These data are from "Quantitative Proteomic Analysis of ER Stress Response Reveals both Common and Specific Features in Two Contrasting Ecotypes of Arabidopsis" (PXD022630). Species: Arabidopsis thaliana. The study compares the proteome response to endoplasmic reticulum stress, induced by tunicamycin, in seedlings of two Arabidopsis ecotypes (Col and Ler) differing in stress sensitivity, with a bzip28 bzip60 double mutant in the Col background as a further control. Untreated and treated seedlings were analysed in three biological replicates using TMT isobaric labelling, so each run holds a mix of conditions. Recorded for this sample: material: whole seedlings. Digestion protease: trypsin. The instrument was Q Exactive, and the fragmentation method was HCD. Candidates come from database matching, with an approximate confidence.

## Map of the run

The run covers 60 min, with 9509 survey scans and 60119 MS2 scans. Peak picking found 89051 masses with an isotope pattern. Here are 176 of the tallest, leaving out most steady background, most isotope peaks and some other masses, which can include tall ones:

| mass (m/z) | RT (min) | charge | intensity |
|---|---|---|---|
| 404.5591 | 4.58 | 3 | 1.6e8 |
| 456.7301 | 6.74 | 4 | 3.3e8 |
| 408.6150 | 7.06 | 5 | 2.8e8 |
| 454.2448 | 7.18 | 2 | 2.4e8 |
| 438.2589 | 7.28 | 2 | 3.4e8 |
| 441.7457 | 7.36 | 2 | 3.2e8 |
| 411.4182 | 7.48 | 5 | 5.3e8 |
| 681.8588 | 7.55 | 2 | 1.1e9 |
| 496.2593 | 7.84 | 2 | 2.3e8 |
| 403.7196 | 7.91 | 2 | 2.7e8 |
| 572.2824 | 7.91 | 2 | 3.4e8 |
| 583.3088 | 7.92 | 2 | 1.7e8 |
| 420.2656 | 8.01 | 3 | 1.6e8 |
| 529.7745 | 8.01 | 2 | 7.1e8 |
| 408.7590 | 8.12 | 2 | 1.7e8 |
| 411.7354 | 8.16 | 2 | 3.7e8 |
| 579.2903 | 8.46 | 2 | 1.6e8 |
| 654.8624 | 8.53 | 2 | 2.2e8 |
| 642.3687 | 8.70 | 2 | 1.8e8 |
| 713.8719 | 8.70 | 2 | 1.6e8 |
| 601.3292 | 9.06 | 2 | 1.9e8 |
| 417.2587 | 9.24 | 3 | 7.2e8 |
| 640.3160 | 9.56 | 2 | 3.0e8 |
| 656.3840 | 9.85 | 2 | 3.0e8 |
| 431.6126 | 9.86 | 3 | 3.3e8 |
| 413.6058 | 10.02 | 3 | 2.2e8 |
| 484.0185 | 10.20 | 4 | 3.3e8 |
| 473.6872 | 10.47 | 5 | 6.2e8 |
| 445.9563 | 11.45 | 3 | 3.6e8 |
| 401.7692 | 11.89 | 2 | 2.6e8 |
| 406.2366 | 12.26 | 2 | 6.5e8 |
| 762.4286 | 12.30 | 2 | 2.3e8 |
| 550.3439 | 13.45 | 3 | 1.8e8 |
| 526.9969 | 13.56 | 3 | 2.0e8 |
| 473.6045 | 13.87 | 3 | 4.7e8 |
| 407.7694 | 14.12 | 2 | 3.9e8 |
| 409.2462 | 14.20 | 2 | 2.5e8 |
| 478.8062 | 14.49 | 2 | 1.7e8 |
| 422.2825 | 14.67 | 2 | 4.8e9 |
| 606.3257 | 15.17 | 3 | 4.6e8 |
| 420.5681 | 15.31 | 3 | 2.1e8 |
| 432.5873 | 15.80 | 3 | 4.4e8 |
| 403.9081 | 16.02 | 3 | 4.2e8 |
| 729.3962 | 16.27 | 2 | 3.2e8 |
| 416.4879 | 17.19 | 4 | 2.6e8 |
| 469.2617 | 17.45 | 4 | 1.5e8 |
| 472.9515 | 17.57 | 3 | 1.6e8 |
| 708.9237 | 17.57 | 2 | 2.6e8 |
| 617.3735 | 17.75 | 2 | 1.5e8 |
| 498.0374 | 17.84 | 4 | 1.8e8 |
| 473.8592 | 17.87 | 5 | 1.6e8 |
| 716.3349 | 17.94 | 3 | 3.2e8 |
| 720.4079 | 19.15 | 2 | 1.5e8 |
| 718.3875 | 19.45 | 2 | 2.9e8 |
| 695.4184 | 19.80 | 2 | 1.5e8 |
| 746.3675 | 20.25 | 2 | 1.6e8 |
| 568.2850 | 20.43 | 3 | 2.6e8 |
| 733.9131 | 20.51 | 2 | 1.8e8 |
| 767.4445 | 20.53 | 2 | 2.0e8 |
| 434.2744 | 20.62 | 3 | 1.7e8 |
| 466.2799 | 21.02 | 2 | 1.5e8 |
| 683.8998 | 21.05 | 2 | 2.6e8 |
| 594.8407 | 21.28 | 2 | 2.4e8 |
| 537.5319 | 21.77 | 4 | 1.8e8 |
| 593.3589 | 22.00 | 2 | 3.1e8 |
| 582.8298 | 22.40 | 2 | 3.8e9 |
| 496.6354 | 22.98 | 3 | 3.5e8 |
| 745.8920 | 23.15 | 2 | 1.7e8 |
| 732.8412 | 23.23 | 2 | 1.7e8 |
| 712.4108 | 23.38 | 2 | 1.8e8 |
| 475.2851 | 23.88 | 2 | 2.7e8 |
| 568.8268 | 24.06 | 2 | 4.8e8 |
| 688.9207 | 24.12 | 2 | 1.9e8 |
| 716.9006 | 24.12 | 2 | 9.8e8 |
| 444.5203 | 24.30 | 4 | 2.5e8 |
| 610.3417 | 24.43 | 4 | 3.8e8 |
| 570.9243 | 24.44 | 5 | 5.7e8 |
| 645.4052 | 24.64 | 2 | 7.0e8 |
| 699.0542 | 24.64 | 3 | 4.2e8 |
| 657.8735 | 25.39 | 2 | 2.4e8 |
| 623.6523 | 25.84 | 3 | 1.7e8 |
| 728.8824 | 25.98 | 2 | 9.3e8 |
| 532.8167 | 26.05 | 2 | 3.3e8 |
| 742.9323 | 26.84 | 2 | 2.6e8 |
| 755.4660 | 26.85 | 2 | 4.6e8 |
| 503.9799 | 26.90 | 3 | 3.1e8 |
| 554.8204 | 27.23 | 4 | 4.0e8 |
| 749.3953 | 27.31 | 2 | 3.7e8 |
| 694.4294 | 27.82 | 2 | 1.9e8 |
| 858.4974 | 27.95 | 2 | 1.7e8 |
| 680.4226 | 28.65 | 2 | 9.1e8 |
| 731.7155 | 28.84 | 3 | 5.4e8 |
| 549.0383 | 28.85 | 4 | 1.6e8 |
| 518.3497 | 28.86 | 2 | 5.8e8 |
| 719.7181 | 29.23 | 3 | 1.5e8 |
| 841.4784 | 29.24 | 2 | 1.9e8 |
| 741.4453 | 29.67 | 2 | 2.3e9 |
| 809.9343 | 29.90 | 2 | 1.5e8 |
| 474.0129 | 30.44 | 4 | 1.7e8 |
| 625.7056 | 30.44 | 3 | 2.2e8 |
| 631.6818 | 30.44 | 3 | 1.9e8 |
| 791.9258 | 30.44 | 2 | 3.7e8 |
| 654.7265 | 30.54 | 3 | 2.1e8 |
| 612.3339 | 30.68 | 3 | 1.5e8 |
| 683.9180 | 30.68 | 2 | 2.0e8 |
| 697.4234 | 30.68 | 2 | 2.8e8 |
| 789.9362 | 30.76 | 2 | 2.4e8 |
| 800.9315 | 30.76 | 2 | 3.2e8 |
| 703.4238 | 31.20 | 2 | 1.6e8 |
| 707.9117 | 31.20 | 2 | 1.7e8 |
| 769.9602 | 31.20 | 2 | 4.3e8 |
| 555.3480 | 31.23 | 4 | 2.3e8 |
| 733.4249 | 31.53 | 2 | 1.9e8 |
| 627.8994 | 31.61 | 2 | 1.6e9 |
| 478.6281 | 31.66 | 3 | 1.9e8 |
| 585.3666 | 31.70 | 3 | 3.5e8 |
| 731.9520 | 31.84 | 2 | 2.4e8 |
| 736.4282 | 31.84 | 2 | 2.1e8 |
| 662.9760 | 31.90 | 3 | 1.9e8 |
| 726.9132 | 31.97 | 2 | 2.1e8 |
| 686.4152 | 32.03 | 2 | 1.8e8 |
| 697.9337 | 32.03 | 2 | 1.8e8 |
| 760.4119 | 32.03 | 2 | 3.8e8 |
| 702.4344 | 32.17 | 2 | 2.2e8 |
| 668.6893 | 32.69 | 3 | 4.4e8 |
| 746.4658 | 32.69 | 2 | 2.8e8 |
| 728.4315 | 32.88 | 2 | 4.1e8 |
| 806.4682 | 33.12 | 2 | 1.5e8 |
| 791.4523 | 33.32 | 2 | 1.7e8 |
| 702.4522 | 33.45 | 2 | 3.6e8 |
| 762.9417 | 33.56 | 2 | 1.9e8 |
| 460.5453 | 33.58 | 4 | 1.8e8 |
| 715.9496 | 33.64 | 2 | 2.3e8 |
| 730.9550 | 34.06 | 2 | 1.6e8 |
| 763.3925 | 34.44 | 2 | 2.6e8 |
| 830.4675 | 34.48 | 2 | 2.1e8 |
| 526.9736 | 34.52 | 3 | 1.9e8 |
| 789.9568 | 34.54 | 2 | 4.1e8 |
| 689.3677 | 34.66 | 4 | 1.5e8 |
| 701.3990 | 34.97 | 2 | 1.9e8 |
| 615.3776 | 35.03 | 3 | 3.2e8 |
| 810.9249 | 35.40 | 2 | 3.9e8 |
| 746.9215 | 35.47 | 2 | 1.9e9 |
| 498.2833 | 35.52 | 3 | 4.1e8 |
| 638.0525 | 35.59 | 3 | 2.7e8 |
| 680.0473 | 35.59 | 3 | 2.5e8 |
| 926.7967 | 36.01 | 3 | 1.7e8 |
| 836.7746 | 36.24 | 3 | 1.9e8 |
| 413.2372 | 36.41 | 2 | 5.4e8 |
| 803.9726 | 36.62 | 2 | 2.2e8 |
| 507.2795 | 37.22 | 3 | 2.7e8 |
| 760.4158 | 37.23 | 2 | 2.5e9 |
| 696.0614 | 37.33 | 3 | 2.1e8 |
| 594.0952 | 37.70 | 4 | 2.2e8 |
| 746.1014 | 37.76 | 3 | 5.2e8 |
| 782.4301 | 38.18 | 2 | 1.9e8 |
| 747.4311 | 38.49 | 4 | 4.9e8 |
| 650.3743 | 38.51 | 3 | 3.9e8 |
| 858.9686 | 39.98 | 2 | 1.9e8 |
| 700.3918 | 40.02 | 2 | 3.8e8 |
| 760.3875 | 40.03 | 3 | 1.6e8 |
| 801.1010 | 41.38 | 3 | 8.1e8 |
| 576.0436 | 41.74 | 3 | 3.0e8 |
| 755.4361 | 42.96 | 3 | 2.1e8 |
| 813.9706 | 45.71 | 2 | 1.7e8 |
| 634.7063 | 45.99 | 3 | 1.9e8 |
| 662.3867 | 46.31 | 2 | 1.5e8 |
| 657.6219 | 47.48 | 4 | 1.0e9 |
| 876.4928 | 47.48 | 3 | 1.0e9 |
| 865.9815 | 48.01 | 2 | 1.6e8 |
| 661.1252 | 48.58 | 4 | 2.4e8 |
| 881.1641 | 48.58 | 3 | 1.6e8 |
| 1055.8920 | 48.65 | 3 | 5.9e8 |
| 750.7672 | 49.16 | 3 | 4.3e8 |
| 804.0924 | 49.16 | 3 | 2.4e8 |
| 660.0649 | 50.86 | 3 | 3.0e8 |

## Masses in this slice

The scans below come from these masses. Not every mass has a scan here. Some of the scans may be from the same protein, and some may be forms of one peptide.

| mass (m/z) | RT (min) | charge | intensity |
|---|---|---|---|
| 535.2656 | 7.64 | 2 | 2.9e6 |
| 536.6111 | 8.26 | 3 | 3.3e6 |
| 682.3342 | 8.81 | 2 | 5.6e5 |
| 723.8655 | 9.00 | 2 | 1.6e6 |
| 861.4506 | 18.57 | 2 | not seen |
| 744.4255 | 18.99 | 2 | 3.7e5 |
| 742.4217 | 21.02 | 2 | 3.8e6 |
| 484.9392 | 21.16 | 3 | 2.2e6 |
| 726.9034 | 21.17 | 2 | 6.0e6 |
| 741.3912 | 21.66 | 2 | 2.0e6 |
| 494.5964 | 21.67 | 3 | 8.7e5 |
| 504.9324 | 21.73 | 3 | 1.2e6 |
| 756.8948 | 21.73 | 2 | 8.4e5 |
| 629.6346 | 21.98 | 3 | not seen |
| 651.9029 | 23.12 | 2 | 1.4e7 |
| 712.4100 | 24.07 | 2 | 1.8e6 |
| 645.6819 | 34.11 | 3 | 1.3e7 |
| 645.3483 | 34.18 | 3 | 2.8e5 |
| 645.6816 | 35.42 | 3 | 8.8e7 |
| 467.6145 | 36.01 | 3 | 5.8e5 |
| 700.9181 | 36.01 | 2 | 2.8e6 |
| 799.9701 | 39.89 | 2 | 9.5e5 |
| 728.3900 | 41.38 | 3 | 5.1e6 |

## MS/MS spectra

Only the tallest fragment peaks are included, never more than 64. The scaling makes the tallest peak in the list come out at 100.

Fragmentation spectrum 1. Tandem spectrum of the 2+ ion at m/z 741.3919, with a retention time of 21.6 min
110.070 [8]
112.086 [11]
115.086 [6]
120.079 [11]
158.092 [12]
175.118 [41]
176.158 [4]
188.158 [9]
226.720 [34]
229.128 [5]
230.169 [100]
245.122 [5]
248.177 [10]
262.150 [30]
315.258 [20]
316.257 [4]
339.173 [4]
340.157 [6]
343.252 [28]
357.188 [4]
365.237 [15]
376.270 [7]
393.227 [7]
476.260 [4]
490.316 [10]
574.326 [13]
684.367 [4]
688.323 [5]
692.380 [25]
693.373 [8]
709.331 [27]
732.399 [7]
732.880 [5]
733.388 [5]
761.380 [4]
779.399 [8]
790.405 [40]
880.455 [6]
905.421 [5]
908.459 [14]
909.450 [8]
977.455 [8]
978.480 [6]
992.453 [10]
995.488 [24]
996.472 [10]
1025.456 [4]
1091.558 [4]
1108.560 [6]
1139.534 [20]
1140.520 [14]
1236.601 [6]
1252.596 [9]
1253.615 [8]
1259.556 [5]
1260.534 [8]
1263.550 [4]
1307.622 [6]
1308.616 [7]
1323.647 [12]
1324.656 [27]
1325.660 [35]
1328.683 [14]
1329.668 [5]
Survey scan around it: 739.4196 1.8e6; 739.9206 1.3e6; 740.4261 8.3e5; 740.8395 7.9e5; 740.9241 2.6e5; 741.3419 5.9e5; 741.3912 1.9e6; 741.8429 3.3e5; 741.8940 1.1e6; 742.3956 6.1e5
Proposed sequence: [TMT6plex]-LFSDSESIQAR 0.99
Source protein: Vacuolar protein sorting-associated protein 51 homolog (VPS51, Q0WQ75)
Identified fragments: immonium R-NH3 = 112.09; immonium F = 120.08; y1-NH3 = 158.09; y1 = 175.12; y2-NH3 = 229.13; tag ion = 230.17; a1 = 315.26; a1 isotope = 316.26; b1 = 343.25; y3-NH3 = 357.19; b2 = 490.32; y5 = 574.33; b4 = 692.38; b4 isotope = 693.37; precursor-H2O^2 = 732.40; precursor-NH3^2 = 732.88; precursor-NH3^2 isotope = 733.39; b5-H2O = 761.38; b5 = 779.40; y7 = 790.41; a6 = 880.46; y8 = 905.42; b6 = 908.46; b6 isotope = 909.45; b7-H2O = 977.46; y9 = 992.45; b7 = 995.49; b8 = 1108.56; y10 = 1139.53; y10 isotope = 1140.52; b9 = 1236.60; b10 = 1307.62; b10 isotope = 1308.62

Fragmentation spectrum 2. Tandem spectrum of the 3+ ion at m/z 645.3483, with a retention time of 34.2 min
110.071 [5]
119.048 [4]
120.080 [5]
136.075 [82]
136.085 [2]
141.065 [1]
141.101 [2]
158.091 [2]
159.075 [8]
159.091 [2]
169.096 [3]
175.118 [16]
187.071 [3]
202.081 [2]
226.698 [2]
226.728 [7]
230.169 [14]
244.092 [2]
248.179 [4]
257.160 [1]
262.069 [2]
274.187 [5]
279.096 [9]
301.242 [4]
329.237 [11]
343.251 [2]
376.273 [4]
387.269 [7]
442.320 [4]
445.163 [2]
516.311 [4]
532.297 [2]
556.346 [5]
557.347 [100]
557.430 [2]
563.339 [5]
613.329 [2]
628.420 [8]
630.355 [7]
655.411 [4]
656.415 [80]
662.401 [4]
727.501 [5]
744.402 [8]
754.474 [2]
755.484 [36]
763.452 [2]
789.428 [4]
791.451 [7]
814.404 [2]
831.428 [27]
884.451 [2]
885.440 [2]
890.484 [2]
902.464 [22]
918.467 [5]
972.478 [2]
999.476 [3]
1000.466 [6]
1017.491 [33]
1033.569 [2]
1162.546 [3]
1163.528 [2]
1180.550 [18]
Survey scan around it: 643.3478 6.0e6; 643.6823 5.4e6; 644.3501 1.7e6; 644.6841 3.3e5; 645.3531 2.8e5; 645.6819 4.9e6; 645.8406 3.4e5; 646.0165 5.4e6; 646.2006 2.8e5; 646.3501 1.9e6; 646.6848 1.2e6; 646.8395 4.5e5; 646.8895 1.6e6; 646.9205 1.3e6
Proposed sequence: [TMT6plex]-VLDVVYNASNNELVR 0.90
Source protein: Small ribosomal subunit protein eS8z (RPS8A, Q93VG5)
Identified fragments: immonium Y = 136.08; int. AS-H2O = 141.07; y1-NH3 = 158.09; int. AS = 159.08; y1 = 175.12; int. SN = 202.08; tag ion = 230.17; int. NE = 244.09; y2-NH3 = 257.16; y2 = 274.19; a1 = 301.24; b1 = 329.24; y3 = 387.27; b2 = 442.32; int. SNNE = 445.16; y4 = 516.31; b3 = 557.35; y5-NH3 = 613.33; a4 = 628.42; y5 = 630.36; b4 = 656.42; y6 = 744.40; b5 = 755.48; y7-NH3 = 814.40; y7 = 831.43; y8-H2O = 884.45; y8-NH3 = 885.44; y8 = 902.46; y9-NH3 = 999.48; y10-NH3 = 1162.55

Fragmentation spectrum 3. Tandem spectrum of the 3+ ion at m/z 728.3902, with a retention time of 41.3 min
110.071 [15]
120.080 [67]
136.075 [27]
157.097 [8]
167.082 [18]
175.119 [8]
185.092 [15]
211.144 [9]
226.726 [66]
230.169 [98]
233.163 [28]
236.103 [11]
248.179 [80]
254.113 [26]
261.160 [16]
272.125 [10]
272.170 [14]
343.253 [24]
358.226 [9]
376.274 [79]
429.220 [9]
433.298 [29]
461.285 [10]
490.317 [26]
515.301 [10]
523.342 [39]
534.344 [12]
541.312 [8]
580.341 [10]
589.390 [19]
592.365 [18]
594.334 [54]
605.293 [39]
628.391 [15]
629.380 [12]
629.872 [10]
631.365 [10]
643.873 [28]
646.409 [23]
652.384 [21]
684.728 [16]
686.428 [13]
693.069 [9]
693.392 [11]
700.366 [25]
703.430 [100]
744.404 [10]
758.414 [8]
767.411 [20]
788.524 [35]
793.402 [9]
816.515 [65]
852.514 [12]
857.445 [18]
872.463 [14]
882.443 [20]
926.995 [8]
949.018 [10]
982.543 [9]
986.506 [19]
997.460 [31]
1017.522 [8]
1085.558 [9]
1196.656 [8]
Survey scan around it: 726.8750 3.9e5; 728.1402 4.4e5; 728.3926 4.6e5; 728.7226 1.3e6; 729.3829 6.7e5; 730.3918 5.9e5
Proposed sequence: [TMT6plex]-IFVGGIPSSVDDDEFK[TMT6plex] 0.99
Source protein: RRM domain-containing protein (C24_LOCUS24044, A0A5S9Y9L8)
Identified fragments: immonium F = 120.08; tag ion = 230.17; int. PSS-H2O = 254.11; int. PSS = 272.13; b1 = 343.25; y1 = 376.27; b2 = 490.32; y2 = 523.34; b3 = 589.39; b4-H2O = 628.39; b4 = 646.41; y3 = 652.38; b5 = 703.43; y4 = 767.41; a6 = 788.52; b6 = 816.52; y5 = 882.44; y6 = 997.46

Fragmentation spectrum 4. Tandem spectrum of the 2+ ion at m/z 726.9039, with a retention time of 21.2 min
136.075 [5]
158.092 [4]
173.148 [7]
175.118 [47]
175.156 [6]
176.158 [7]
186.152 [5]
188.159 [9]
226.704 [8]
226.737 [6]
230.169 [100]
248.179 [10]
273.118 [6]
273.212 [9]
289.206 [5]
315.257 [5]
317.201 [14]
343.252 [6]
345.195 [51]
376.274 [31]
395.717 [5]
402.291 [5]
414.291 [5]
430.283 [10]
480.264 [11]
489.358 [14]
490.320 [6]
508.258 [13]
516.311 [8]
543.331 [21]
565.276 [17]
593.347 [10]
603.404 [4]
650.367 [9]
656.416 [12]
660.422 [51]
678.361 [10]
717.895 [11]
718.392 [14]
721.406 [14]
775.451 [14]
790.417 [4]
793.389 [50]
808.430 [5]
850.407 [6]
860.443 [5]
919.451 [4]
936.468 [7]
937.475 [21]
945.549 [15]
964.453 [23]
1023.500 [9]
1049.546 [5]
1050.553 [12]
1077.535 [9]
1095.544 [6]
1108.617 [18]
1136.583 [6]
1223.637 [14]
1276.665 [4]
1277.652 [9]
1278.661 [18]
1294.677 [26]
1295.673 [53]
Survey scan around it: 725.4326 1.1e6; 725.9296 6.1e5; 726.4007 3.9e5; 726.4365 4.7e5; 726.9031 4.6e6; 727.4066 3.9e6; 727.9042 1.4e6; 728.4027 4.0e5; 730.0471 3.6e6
Proposed sequence: [TMT6plex]-DYGLDGNLK[TMT6plex] 0.99
Source protein: Uncharacterized protein At2g44760 (O80515)
Identified fragments: immonium Y = 136.08; tag ion = 230.17; a1 = 317.20; b1 = 345.20; y1 = 376.27; a2 = 480.26; y2 = 489.36; b2 = 508.26; b3 = 565.28; y3 = 603.40; a4 = 650.37; y4 = 660.42; b4 = 678.36; precursor-H2O^2 = 717.90; precursor-NH3^2 = 718.39; y5 = 775.45; b5 = 793.39; b6 = 850.41; a7 = 936.47; y7 = 945.55; b7 = 964.45; a8 = 1049.55; b8 = 1077.54; y8 = 1108.62

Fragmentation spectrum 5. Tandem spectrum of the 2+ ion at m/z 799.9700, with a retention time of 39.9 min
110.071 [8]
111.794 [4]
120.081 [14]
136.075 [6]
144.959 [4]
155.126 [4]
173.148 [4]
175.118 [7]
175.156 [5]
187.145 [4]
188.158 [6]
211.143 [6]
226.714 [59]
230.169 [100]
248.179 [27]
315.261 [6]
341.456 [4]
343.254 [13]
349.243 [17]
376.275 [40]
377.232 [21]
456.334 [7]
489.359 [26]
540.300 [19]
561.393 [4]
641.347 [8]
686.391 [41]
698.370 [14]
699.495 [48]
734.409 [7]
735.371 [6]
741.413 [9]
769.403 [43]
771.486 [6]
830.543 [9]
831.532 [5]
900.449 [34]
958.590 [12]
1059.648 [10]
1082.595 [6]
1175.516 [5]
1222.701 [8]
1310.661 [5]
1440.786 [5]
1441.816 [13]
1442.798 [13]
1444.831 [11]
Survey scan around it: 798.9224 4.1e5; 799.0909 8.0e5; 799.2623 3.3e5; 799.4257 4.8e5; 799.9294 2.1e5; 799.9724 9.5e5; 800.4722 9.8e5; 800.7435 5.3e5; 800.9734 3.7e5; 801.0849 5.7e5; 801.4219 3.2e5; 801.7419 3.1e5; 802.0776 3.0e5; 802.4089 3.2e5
Proposed sequence: [TMT6plex]-FYTGAMPILK[TMT6plex] 0.99
Source protein: Vacuolar protein sorting-associated protein 51 homolog (VPS51, Q0WQ75)
Identified fragments: immonium F = 120.08; immonium Y = 136.08; int. PI = 211.14; tag ion = 230.17; a1 = 349.24; y1 = 376.28; b1 = 377.23; y2 = 489.36; b2 = 540.30; b3 = 641.35; b4 = 698.37; y4 = 699.50; a5 = 741.41; b5 = 769.40; y5 = 830.54; y5 isotope = 831.53; b6 = 900.45; y7 = 958.59; y8 = 1059.65; y9 = 1222.70

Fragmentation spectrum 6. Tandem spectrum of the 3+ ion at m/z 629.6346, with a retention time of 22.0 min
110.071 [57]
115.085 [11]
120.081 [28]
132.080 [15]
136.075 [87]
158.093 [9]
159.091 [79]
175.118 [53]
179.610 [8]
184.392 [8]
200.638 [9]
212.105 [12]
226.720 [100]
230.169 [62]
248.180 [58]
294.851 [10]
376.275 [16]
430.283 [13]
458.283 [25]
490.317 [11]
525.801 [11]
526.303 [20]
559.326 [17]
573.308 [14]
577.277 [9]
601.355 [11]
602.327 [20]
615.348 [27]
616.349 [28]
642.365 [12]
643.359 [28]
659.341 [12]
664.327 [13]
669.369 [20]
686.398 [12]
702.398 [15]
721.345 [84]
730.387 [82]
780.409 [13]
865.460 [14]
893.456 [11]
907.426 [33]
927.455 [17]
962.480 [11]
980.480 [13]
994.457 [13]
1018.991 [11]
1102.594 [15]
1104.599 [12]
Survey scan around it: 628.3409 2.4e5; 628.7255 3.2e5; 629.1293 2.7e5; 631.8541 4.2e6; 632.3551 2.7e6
Proposed sequence: [TMT6plex]-LDTGNYSWGSEATTR 0.90
Source protein: Small ribosomal subunit protein eS8z (RPS8A, Q93VG5)
Identified fragments: immonium Y = 136.08; y1-NH3 = 158.09; immonium W = 159.09; y1 = 175.12; tag ion = 230.17; a2 = 430.28; b2 = 458.28; b3 = 559.33; b4 = 616.35; y6 = 664.33; a5 = 702.40; y7 = 721.35; b5 = 730.39; a6 = 865.46; b6 = 893.46; y8 = 907.43; b7-H2O = 962.48; b7 = 980.48; y9 = 994.46

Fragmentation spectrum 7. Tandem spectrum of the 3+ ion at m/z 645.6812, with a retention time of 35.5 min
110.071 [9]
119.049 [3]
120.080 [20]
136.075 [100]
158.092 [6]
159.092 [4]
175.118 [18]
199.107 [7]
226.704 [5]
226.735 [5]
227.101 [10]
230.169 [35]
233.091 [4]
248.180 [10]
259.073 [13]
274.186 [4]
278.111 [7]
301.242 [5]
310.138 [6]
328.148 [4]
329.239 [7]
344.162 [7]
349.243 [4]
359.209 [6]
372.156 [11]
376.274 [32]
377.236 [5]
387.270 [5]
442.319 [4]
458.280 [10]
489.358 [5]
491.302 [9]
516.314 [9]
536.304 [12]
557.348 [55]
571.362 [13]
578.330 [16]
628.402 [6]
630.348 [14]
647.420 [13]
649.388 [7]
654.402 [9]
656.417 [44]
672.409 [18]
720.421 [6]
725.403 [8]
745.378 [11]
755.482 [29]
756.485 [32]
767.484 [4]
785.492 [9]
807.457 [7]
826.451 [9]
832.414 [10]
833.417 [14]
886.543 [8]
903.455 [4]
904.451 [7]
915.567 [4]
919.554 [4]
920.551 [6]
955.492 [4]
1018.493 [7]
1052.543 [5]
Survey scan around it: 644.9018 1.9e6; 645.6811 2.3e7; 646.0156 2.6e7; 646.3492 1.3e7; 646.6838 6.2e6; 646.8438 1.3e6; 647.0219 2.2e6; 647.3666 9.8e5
Against scan 2, the neutral mass is about 1.00 Da heavier. Recurring here: that scan's b3, b4, b5, y1, y2, y3, y4 and y5. Shifted by that mass: that scan's y7 to 832.41, y8 to 903.46.
Proposed sequence: [TMT6plex]-VLDVVYNASN[Deamidated]NELVR 0.95
Source protein: Small ribosomal subunit protein eS8z (RPS8A, Q93VG5)
Identified fragments: immonium Y = 136.08; y1-NH3 = 158.09; y1 = 175.12; tag ion = 230.17; y2 = 274.19; int. YN = 278.11; a1 = 301.24; b1 = 329.24; y3 = 387.27; b2 = 442.32; y4 = 516.31; b3 = 557.35; y5 = 630.35; b4 = 656.42; y6 = 745.38; b5 = 755.48; y7 = 832.41; y8 = 903.46

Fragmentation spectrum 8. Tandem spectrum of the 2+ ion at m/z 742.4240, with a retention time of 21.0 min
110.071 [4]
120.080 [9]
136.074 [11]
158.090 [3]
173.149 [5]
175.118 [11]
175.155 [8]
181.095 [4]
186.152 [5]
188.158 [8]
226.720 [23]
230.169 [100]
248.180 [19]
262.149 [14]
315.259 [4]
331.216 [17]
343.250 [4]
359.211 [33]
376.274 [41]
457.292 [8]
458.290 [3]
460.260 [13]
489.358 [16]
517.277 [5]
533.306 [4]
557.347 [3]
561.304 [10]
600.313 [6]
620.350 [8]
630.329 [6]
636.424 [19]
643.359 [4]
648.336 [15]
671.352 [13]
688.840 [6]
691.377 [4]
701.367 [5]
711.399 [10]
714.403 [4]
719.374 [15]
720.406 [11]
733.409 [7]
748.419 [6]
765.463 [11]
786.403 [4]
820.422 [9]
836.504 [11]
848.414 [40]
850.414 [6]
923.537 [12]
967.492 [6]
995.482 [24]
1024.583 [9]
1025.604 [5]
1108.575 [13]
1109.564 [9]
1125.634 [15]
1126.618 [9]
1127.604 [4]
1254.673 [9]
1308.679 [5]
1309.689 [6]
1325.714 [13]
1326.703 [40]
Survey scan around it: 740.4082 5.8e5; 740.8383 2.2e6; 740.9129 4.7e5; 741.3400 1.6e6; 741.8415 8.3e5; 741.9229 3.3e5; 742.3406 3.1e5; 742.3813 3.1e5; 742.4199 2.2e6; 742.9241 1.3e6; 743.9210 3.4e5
Proposed sequence: [TMT6plex]-ETTSAEFLK[TMT6plex] 0.99
Source protein: RRM domain-containing protein (C24_LOCUS24044, A0A5S9Y9L8)
Identified fragments: immonium F = 120.08; tag ion = 230.17; a1 = 331.22; b1 = 359.21; y1 = 376.27; b2 = 460.26; y2 = 489.36; a3 = 533.31; b3 = 561.30; a4 = 620.35; b4-H2O = 630.33; y3 = 636.42; b4 = 648.34; a5 = 691.38; b5-H2O = 701.37; b5 = 719.37; precursor-H2O^2 = 733.41; y4 = 765.46; a6 = 820.42; y5 = 836.50; b6 = 848.41; y6 = 923.54; a7 = 967.49; b7 = 995.48; y7 = 1024.58; b8 = 1108.58; b8 isotope = 1109.56; y8 = 1125.63; y8 isotope = 1126.62; y8 2nd isotope = 1127.60

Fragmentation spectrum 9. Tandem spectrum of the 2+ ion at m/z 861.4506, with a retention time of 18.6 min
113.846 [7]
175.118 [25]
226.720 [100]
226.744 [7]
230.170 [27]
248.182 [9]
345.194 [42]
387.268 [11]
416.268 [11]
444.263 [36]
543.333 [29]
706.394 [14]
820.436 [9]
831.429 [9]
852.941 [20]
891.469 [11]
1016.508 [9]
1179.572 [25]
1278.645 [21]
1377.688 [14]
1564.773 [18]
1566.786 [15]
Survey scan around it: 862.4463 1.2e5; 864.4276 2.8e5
Against scan 2, this peptide measures about 212.14 Da lighter. Shared peaks include scan 2's y1, y3 and y7.
Proposed sequence: [TMT6plex]-DVVYNASNNELVR 0.99
Source protein: Small ribosomal subunit protein eS8z (RPS8A, Q93VG5)
Identified fragments: y1 = 175.12; tag ion = 230.17; b1 = 345.19; y3 = 387.27; a2 = 416.27; b2 = 444.26; b3 = 543.33; b4 = 706.39; b5 = 820.44; y7 = 831.43; precursor-NH3^2 = 852.94; b6 = 891.47; y9 = 1016.51; y10 = 1179.57; y11 = 1278.65; y12 = 1377.69

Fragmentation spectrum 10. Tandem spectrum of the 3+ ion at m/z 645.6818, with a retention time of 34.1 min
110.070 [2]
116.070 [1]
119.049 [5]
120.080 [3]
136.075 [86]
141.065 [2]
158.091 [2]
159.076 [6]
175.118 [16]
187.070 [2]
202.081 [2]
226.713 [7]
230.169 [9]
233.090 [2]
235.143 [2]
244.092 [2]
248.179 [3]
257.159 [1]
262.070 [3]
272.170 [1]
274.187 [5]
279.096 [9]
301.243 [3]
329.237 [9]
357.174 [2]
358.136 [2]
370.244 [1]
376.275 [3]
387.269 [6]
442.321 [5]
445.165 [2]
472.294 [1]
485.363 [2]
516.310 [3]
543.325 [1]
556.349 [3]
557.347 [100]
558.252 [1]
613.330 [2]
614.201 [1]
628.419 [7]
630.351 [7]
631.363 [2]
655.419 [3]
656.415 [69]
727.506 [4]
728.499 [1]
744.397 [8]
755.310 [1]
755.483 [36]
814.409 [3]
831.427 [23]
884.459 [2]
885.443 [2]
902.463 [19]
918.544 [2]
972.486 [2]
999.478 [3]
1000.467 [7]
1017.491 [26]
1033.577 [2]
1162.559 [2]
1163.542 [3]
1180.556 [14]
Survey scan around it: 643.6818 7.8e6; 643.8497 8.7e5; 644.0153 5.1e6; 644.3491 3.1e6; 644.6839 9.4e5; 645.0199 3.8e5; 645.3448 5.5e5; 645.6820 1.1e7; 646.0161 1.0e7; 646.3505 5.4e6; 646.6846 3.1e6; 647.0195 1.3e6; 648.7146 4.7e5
The same precursor as scan 7. A modification may sit on another residue here, which would move the fragments between the two sites. The peaks in common include scan 7's b3, b4, b5, y1, y2, y3, y4 and y5.
Proposed sequence: [TMT6plex]-VLDVVYN[Deamidated]ASNNELVR 0.99
Source protein: Small ribosomal subunit protein eS8z (RPS8A, Q93VG5)
Identified fragments: immonium Y = 136.08; int. AS-H2O = 141.07; y1-NH3 = 158.09; int. AS = 159.08; y1 = 175.12; int. N[Deamidated]A = 187.07; int. SN = 202.08; tag ion = 230.17; int. NE = 244.09; y2-NH3 = 257.16; y2 = 274.19; int. YN[Deamidated] = 279.10; a1 = 301.24; b1 = 329.24; int. NEL = 357.17; int. NNE = 358.14; y3-NH3 = 370.24; y3 = 387.27; b2 = 442.32; int. SNNE = 445.17; y4 = 516.31; b3 = 557.35; y5-NH3 = 613.33; a4 = 628.42; y5 = 630.35; y5 isotope = 631.36; b4 = 656.42; y6 = 744.40; b5 = 755.48; y7-NH3 = 814.41; y7 = 831.43; y8-H2O = 884.46; y8-NH3 = 885.44; y8 = 902.46; b6 = 918.54; y9-H2O = 999.48; y9-NH3 = 1000.47; y9 = 1017.49; b7 = 1033.58; y10 = 1180.56

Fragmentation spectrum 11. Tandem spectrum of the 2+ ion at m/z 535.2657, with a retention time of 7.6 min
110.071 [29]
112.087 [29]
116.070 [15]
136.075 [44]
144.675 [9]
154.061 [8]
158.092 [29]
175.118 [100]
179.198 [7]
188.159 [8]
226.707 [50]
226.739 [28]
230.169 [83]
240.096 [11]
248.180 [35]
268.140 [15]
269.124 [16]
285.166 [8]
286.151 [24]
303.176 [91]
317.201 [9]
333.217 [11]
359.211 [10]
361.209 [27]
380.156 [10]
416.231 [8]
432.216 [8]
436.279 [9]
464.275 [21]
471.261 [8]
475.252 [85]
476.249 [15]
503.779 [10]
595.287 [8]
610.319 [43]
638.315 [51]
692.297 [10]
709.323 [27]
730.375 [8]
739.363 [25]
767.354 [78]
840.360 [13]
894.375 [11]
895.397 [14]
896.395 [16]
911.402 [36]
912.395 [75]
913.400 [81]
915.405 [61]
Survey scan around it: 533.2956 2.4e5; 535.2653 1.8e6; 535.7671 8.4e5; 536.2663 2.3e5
Proposed sequence: [TMT6plex]-MNYEGAR 0.99
Source protein: Protein PLASTID MOVEMENT IMPAIRED 1 (PMI1, Q9C8E6)
Identified fragments: immonium R-NH3 = 112.09; immonium Y = 136.08; y1-NH3 = 158.09; y1 = 175.12; tag ion = 230.17; y3-H2O = 285.17; y3-NH3 = 286.15; y3 = 303.18; a1 = 333.22; b1 = 361.21; y4 = 432.22; b2 = 475.25; b2 isotope = 476.25; y5 = 595.29; a3 = 610.32; b3 = 638.32; y6-NH3 = 692.30; y6 = 709.32; a4 = 739.36; b4 = 767.35

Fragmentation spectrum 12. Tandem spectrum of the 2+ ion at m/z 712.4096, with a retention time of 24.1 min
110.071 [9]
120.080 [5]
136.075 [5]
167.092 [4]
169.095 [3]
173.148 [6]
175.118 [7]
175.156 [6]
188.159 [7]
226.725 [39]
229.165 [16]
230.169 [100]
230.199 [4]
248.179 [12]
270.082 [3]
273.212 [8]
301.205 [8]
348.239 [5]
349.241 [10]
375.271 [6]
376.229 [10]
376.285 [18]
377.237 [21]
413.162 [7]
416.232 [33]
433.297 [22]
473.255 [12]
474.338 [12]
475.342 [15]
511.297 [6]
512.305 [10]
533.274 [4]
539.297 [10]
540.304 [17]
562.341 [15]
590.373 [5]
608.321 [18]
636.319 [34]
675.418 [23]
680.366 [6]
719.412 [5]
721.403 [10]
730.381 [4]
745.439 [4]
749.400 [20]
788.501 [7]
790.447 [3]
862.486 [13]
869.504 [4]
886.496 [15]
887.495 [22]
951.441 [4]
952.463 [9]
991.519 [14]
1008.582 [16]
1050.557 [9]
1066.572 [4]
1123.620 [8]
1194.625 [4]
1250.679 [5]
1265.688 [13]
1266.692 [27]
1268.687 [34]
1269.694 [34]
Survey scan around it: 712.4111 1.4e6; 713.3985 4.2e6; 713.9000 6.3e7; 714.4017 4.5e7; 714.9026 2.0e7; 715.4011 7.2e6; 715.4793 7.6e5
Proposed sequence: [TMT6plex]-ADGYILEGK[TMT6plex] 0.99
Source protein: Small ribosomal subunit protein eS8z (RPS8A, Q93VG5) (or a close relative)
Identified fragments: immonium Y = 136.08; tag ion = 230.17; a1 = 273.21; b1 = 301.21; b2 = 416.23; y2 = 433.30; b3 = 473.26; y3 = 562.34; a4 = 608.32; b4 = 636.32; y4 = 675.42; a5 = 721.40; b5 = 749.40; y5 = 788.50; b6 = 862.49; b7 = 991.52; y7 = 1008.58; y8 = 1123.62

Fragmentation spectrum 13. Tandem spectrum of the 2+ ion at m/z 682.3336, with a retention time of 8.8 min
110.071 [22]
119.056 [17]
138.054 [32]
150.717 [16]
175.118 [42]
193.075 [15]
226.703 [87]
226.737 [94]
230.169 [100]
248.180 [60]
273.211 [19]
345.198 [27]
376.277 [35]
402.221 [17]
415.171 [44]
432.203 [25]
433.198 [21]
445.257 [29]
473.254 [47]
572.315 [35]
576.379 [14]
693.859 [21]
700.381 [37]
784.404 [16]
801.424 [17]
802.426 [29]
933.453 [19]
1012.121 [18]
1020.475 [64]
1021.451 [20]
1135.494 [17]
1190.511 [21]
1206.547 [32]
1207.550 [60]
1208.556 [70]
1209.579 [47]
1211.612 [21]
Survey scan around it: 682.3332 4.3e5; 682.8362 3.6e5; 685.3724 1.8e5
Proposed sequence: [TMT6plex]-DGAVQTMPC[Carbamidomethyl]R 0.99
Source protein: Protein PLASTID MOVEMENT IMPAIRED 1 (PMI1, Q9C8E6)
Identified fragments: y1 = 175.12; tag ion = 230.17; b1 = 345.20; b2 = 402.22; y3-NH3 = 415.17; y3 = 432.20; a3 = 445.26; b3 = 473.25; b4 = 572.32; b5 = 700.38; b6-NH3 = 784.40; b6 = 801.42

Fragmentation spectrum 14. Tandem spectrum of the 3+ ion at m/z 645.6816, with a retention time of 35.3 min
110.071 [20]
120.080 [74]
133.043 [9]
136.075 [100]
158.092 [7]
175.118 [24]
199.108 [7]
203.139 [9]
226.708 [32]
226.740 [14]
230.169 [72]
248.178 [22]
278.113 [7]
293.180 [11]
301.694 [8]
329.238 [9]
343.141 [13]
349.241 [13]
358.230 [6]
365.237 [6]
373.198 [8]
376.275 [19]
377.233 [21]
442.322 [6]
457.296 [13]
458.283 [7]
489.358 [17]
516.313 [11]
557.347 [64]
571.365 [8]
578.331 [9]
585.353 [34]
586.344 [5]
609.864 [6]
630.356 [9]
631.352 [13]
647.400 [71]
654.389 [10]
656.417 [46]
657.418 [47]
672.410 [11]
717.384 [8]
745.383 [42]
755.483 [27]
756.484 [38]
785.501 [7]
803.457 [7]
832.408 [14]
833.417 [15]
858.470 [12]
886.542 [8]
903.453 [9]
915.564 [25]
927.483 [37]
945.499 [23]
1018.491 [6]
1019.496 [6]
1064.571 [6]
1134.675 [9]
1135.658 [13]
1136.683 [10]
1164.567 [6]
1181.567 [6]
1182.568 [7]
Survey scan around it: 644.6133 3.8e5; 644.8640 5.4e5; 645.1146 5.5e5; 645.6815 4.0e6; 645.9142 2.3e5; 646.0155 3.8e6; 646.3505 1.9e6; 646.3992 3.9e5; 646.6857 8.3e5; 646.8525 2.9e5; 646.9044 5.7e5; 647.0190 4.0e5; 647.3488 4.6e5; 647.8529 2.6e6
The same precursor as scan 10. A modification may sit on another residue here, which would move the fragments between the two sites. The peaks in common include that scan's b1, b2, b3, b4, b5, y1 and y4.
Proposed sequence: [TMT6plex]-VLDVVYNASNN[Deamidated]ELVR 0.55 or [TMT6plex]-VLDVVYNASN[Deamidated]NELVR 0.40
The fragments leave the site open.
Source protein: Small ribosomal subunit protein eS8z (RPS8A, Q93VG5)
Identified fragments for the leading candidate: immonium Y = 136.08; y1-NH3 = 158.09; y1 = 175.12; tag ion = 230.17; b1 = 329.24; y6^2 = 373.20; b2 = 442.32; y4 = 516.31; b3 = 557.35; b4 = 656.42; y6 = 745.38; b5 = 755.48; y7 = 832.41; y8 = 903.45

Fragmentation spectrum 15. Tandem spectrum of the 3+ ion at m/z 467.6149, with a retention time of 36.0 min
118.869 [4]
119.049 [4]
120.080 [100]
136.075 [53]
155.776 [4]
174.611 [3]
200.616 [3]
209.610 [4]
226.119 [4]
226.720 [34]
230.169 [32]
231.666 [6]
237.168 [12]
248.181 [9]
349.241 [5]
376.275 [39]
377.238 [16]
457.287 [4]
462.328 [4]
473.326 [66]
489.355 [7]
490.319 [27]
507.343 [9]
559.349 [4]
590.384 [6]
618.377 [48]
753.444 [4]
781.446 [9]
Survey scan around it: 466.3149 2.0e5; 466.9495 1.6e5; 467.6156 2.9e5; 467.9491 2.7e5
Proposed sequence: [TMT6plex]-FIQYFPK[TMT6plex] 0.95
Source protein: UDP-glycosyltransferase TURAN (TUN, Q8L7M0)
Identified fragments: immonium F = 120.08; immonium Y = 136.08; tag ion = 230.17; y2^2 = 237.17; a1 = 349.24; y1 = 376.28; b1 = 377.24; a2 = 462.33; y2 = 473.33; b2 = 490.32; a3 = 590.38; b3 = 618.38; a4 = 753.44; b4 = 781.45

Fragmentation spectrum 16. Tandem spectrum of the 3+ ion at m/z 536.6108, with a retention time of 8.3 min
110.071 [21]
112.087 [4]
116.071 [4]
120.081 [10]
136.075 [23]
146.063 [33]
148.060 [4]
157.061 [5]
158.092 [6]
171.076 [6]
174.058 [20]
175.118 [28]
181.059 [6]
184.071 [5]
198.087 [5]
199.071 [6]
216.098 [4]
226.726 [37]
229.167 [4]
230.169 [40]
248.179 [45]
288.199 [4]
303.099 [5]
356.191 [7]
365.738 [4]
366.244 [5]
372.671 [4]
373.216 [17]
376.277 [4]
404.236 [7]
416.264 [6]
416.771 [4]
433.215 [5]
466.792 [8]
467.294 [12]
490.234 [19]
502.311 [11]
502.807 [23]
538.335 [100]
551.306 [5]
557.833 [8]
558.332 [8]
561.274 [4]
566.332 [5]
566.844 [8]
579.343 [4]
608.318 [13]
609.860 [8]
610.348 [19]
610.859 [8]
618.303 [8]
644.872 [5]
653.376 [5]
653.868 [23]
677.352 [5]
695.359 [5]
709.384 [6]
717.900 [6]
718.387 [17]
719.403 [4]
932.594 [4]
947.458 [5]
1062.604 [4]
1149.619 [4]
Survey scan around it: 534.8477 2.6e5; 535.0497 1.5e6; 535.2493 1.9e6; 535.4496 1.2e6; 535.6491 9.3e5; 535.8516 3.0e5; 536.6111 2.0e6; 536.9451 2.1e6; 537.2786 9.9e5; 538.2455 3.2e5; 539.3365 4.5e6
Proposed sequence: [Acetyl]-MESSQATTK[TMT6plex]PTR 0.99
Source protein: Probable histone H2A.5 (At5g27670, Q94F49)
Identified fragments: immonium R-NH3 = 112.09; a1 = 146.06; y1-NH3 = 158.09; b1 = 174.06; y1 = 175.12; tag ion = 230.17; b2 = 303.10; y3-NH3 = 356.19; y4^2 = 365.74; y3 = 373.22; y5^2 = 416.26; y5^2 isotope = 416.77; y6^2 = 466.79; y7^2 = 502.31; y8-NH3^2 = 557.83; y8-NH3^2 isotope = 558.33; y8^2 = 566.33; y9^2 = 609.86; b9^2 = 618.30; y10-NH3^2 = 644.87; y10^2 = 653.38; y11-NH3^2 = 709.38; y11^2 = 717.90; y6 = 932.59

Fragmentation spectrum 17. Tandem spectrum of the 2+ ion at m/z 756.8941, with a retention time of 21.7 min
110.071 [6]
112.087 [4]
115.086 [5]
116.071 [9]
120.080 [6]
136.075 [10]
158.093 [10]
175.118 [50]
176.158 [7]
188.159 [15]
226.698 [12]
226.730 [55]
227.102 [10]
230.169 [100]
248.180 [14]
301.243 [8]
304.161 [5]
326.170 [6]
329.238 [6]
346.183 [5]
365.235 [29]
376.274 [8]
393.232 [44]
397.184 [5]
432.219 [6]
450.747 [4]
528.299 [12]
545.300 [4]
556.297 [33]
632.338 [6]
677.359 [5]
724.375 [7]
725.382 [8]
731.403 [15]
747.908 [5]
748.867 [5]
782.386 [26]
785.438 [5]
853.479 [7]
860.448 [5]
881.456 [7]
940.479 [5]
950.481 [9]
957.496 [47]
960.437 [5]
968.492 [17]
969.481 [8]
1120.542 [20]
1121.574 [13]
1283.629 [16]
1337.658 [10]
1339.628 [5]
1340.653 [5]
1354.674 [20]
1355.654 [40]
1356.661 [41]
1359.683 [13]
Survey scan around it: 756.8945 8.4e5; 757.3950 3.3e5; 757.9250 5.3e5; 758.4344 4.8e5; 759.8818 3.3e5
Proposed sequence: [TMT6plex]-YYPEVSLQER 0.99
Source protein: Nuclear pore complex protein NUP93A (NUP93A, O22224)
Identified fragments: immonium R-NH3 = 112.09; immonium Y = 136.08; y1-NH3 = 158.09; y1 = 175.12; int. PE = 227.10; tag ion = 230.17; y2 = 304.16; int. PEV = 326.17; a1 = 365.24; b1 = 393.23; y3 = 432.22; a2 = 528.30; y4 = 545.30; b2 = 556.30; y5 = 632.34; y6 = 731.40; b4 = 782.39; y7 = 860.45; b5 = 881.46; y8-NH3 = 940.48; b6-H2O = 950.48; y8 = 957.50; b6 = 968.49; b6 isotope = 969.48; y9 = 1120.54

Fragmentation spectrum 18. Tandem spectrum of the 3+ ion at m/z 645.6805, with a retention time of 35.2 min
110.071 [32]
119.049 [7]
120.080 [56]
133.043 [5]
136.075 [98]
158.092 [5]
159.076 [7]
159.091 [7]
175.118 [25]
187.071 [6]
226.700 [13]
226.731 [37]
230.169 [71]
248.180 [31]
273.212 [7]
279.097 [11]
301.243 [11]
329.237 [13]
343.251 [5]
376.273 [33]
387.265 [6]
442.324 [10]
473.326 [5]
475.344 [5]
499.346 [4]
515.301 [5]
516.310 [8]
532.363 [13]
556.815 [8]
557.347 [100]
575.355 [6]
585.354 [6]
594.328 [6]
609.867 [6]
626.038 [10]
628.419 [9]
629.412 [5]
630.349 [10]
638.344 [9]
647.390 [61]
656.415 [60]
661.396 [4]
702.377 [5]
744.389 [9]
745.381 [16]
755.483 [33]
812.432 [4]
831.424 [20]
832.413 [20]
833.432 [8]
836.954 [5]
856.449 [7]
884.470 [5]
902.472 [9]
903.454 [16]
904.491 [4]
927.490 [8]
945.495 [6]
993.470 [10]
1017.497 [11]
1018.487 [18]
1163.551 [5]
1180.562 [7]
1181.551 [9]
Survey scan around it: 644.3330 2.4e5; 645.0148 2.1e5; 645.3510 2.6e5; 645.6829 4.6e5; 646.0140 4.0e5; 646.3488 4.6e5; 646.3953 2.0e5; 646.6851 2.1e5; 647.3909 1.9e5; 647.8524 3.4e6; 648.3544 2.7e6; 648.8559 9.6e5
Same precursor as scan 7 and at about the same time. Shared peaks include that scan's b5, y1, y3, y4, y5, y6, y7 and y8.
Proposed sequence: [TMT6plex]-VLDVVYNASN[Deamidated]NELVR 0.75 or [TMT6plex]-VLDVVYNASNN[Deamidated]ELVR 0.15 or [TMT6plex]-VLDVVYN[Deamidated]ASNNELVR 0.05
The fragments leave the site open.
Source protein: Small ribosomal subunit protein eS8z (RPS8A, Q93VG5)
Identified fragments for the leading candidate: immonium Y = 136.08; y1-NH3 = 158.09; int. AS = 159.08; y1 = 175.12; tag ion = 230.17; a1 = 301.24; b1 = 329.24; y3 = 387.27; b2 = 442.32; y4 = 516.31; b3 = 557.35; a4 = 628.42; a4 isotope = 629.41; y5 = 630.35; b4 = 656.42; y6 = 745.38; b5 = 755.48; y7 = 832.41; y8 = 903.45; y9 = 1017.50; y10 = 1180.56; y10 isotope = 1181.55

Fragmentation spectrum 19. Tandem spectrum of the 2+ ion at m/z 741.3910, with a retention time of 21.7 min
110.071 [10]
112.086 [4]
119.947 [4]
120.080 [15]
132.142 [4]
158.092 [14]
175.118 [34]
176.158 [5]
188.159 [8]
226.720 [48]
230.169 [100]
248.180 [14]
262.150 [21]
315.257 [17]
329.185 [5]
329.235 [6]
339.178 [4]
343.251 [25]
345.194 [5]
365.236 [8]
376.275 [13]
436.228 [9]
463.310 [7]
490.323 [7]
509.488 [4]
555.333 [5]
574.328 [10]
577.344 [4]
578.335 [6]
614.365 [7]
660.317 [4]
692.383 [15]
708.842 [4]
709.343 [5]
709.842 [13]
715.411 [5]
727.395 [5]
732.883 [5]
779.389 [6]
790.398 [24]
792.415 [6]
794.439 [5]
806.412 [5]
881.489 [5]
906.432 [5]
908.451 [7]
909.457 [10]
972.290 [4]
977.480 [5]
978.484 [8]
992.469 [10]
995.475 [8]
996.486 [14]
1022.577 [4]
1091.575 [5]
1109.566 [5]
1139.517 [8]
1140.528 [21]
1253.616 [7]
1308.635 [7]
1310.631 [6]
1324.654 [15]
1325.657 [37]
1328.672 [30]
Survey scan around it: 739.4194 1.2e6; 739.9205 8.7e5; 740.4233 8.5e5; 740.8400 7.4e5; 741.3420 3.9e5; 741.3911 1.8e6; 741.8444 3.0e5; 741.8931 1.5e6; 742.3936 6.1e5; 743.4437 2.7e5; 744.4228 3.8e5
The same precursor as scan 1 and at about the same time. Shared peaks include scan 1's b5, b6, b7, y1, y5, y7, y9 and y10.
Proposed sequence: [TMT6plex]-LFSDSESIQAR 0.99
Source protein: Vacuolar protein sorting-associated protein 51 homolog (VPS51, Q0WQ75)
Identified fragments: immonium R-NH3 = 112.09; immonium F = 120.08; y1-NH3 = 158.09; y1 = 175.12; tag ion = 230.17; a1 = 315.26; int. SIQ = 329.19; b1 = 343.25; b2 = 490.32; y5 = 574.33; b3 = 577.34; b4 = 692.38; precursor-NH3^2 = 732.88; b5 = 779.39; y7 = 790.40; b6 = 908.45; b7-H2O = 977.48; y9 = 992.47; b7 = 995.48; y10 = 1139.52

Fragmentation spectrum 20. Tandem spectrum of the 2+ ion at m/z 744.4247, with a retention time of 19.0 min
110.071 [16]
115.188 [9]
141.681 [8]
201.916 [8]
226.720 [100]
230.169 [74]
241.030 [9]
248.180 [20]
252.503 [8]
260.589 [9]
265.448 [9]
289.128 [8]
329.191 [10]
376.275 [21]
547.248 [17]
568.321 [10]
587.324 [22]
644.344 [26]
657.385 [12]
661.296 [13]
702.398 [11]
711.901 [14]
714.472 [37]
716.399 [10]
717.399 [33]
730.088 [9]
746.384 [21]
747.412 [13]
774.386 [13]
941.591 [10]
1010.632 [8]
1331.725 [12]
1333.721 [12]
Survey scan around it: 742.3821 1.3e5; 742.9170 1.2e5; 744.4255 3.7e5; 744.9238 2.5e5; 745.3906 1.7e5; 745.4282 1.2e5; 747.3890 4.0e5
Proposed sequence: [TMT6plex]-DSDNLPLQK[TMT6plex] 0.99
Source protein: Phototropic-responsive NPH3 family protein NPY5 (NPY5, Q0WL52)
Identified fragments: tag ion = 230.17; y1 = 376.28; b3 = 547.25; b4 = 661.30; y4 = 714.47; a5 = 746.38; b5 = 774.39; y6 = 941.59

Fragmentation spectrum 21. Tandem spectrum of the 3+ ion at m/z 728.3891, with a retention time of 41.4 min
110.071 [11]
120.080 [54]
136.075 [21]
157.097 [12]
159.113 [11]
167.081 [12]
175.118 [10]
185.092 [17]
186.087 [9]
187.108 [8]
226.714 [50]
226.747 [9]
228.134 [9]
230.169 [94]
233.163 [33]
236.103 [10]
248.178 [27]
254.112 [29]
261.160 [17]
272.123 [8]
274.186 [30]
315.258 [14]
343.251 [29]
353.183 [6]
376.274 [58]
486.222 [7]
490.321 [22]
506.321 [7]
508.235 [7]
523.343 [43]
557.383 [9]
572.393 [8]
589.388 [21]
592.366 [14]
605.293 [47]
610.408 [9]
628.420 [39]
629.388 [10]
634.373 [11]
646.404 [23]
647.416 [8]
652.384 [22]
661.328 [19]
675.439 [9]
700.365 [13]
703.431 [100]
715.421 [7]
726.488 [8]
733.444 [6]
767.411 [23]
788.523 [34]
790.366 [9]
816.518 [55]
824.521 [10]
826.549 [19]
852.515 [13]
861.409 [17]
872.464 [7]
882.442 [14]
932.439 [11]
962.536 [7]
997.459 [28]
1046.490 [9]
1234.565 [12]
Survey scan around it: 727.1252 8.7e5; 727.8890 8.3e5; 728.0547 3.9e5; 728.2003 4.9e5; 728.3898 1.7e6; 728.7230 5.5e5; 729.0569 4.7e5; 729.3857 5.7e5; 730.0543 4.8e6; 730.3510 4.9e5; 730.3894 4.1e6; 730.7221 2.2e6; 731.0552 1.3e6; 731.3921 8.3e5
Same precursor as scan 3 and at about the same time. Recurring here: scan 3's b5, b6, y1, y2, y3, y4, y5 and y6.
Proposed sequence: [TMT6plex]-IFVGGIPSSVDDDEFK[TMT6plex] 0.99
Source protein: RRM domain-containing protein (C24_LOCUS24044, A0A5S9Y9L8)
Identified fragments: immonium F = 120.08; int. VG = 157.10; int. SV-CO = 159.11; int. PS-H2O = 167.08; int. PS = 185.09; int. SV = 187.11; int. GGI = 228.13; tag ion = 230.17; int. PSS-H2O = 254.11; int. PSS = 272.12; a1 = 315.26; b1 = 343.25; y1 = 376.27; int. PSSVD = 486.22; b2 = 490.32; y2 = 523.34; b3 = 589.39; y3-H2O = 634.37; b4 = 646.40; b4 isotope = 647.42; y3 = 652.38; a5 = 675.44; b5 = 703.43; y4 = 767.41; a6 = 788.52; b6 = 816.52; y5 = 882.44; y6 = 997.46

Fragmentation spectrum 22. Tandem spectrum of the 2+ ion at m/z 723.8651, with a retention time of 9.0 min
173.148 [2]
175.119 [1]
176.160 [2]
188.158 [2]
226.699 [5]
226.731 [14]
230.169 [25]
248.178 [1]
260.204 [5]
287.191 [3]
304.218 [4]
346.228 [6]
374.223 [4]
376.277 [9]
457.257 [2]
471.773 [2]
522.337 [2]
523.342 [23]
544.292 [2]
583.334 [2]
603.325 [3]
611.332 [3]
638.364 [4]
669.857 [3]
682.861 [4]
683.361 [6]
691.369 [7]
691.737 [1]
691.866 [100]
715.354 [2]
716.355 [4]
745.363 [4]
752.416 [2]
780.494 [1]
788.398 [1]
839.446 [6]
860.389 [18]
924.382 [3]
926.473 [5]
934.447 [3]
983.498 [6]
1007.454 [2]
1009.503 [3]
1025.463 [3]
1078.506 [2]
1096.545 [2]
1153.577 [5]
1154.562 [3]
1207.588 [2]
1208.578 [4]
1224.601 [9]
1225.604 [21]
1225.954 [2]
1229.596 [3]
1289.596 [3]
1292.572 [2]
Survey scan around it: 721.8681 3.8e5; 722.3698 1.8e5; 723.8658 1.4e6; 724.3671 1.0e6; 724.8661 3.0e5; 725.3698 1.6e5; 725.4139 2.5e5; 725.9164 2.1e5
Proposed sequence: [TMT6plex]-GSM[Oxidation]SSNDFK[TMT6plex] 0.99
Source protein: RRM domain-containing protein (C24_LOCUS24044, A0A5S9Y9L8)
Identified fragments: tag ion = 230.17; b1 = 287.19; a2 = 346.23; b2 = 374.22; y1 = 376.28; b3-CH4SO = 457.26; y2 = 523.34; b4-CH4SO = 544.29; y3 = 638.36; precursor-CH4SO^2 = 691.87; precursor-NH3^2 = 715.35; b6-CH4SO = 745.36; y4 = 752.42; y5 = 839.45; b7-CH4SO = 860.39; b7 = 924.38; y6 = 926.47; b8-CH4SO = 1007.45; y7-CH4SO = 1009.50; y8-CH4SO = 1096.55

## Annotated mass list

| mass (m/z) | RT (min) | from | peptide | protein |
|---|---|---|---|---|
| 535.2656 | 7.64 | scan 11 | [TMT6plex]-MNYEGAR | PMI1 |
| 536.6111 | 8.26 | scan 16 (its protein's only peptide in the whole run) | [Acetyl]-MESSQATTK[TMT6plex]PTR | At5g27670 (rests on one peptide) |
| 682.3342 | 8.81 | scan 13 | [TMT6plex]-DGAVQTMPC[Carbamidomethyl]R | PMI1 |
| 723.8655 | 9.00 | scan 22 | [TMT6plex]-GSM[Oxidation]SSNDFK[TMT6plex] | RRM domain-containing protein (A0A5S9Y9L8) |
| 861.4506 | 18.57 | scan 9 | [TMT6plex]-DVVYNASNNELVR | RPS8A |
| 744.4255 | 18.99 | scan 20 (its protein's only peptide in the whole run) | [TMT6plex]-DSDNLPLQK[TMT6plex] | NPY5 (rests on one peptide) |
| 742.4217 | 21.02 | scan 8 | [TMT6plex]-ETTSAEFLK[TMT6plex] | RRM domain-containing protein (A0A5S9Y9L8) |
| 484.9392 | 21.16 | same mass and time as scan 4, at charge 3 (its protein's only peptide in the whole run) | [TMT6plex]-DYGLDGNLK[TMT6plex] | Uncharacterized protein At2g44760 (O80515) (rests on one peptide) |
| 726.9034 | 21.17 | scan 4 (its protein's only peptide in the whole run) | [TMT6plex]-DYGLDGNLK[TMT6plex] | Uncharacterized protein At2g44760 (O80515) (rests on one peptide) |
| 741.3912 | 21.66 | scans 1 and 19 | [TMT6plex]-LFSDSESIQAR | VPS51 |
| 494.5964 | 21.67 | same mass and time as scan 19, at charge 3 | [TMT6plex]-LFSDSESIQAR | VPS51 |
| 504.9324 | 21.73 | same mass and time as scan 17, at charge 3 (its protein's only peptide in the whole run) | [TMT6plex]-YYPEVSLQER | NUP93A (rests on one peptide) |
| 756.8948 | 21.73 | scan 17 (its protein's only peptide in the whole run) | [TMT6plex]-YYPEVSLQER | NUP93A (rests on one peptide) |
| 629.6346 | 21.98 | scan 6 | [TMT6plex]-LDTGNYSWGSEATTR | RPS8A |
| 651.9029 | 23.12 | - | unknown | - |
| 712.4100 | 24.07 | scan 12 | [TMT6plex]-ADGYILEGK[TMT6plex] | RPS8A (or a close relative) |
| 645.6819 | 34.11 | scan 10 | [TMT6plex]-VLDVVYN[Deamidated]ASNNELVR | RPS8A |
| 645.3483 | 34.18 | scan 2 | [TMT6plex]-VLDVVYNASNNELVR | RPS8A |
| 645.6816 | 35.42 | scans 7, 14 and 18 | [TMT6plex]-VLDVVYNASN[Deamidated]NELVR | RPS8A |
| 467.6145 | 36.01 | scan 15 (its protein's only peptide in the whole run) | [TMT6plex]-FIQYFPK[TMT6plex] | TUN (rests on one peptide) |
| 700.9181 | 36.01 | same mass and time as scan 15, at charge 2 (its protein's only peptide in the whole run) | [TMT6plex]-FIQYFPK[TMT6plex] | TUN (rests on one peptide) |
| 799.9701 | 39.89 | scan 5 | [TMT6plex]-FYTGAMPILK[TMT6plex] | VPS51 |
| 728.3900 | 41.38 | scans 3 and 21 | [TMT6plex]-IFVGGIPSSVDDDEFK[TMT6plex] | RRM domain-containing protein (A0A5S9Y9L8) |

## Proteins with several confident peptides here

- Scans 1, 5 and 19: 2 peptides of Vacuolar protein sorting-associated protein 51 homolog (VPS51, Q0WQ75). These scans cover residues 182-191 and 220-230 of its 780 residues.
- Scans 2, 6, 7, 9, 10, 12, 14 and 18: 4 peptides of Small ribosomal subunit protein eS8z (RPS8A, Q93VG5). These scans cover residues 61-75, 79-93 and 196-204 of its 222 residues. 1 of the peptides could also come from a close relative.
- Scans 3, 8, 21 and 22: 3 peptides of RRM domain-containing protein (C24_LOCUS24044, A0A5S9Y9L8). These scans cover residues 52-60, 120-128 and 132-147 of its 424 residues.
- Scans 11 and 13: 2 peptides of Protein PLASTID MOVEMENT IMPAIRED 1 (PMI1, Q9C8E6). These scans cover residues 173-182 and 251-257 of its 843 residues.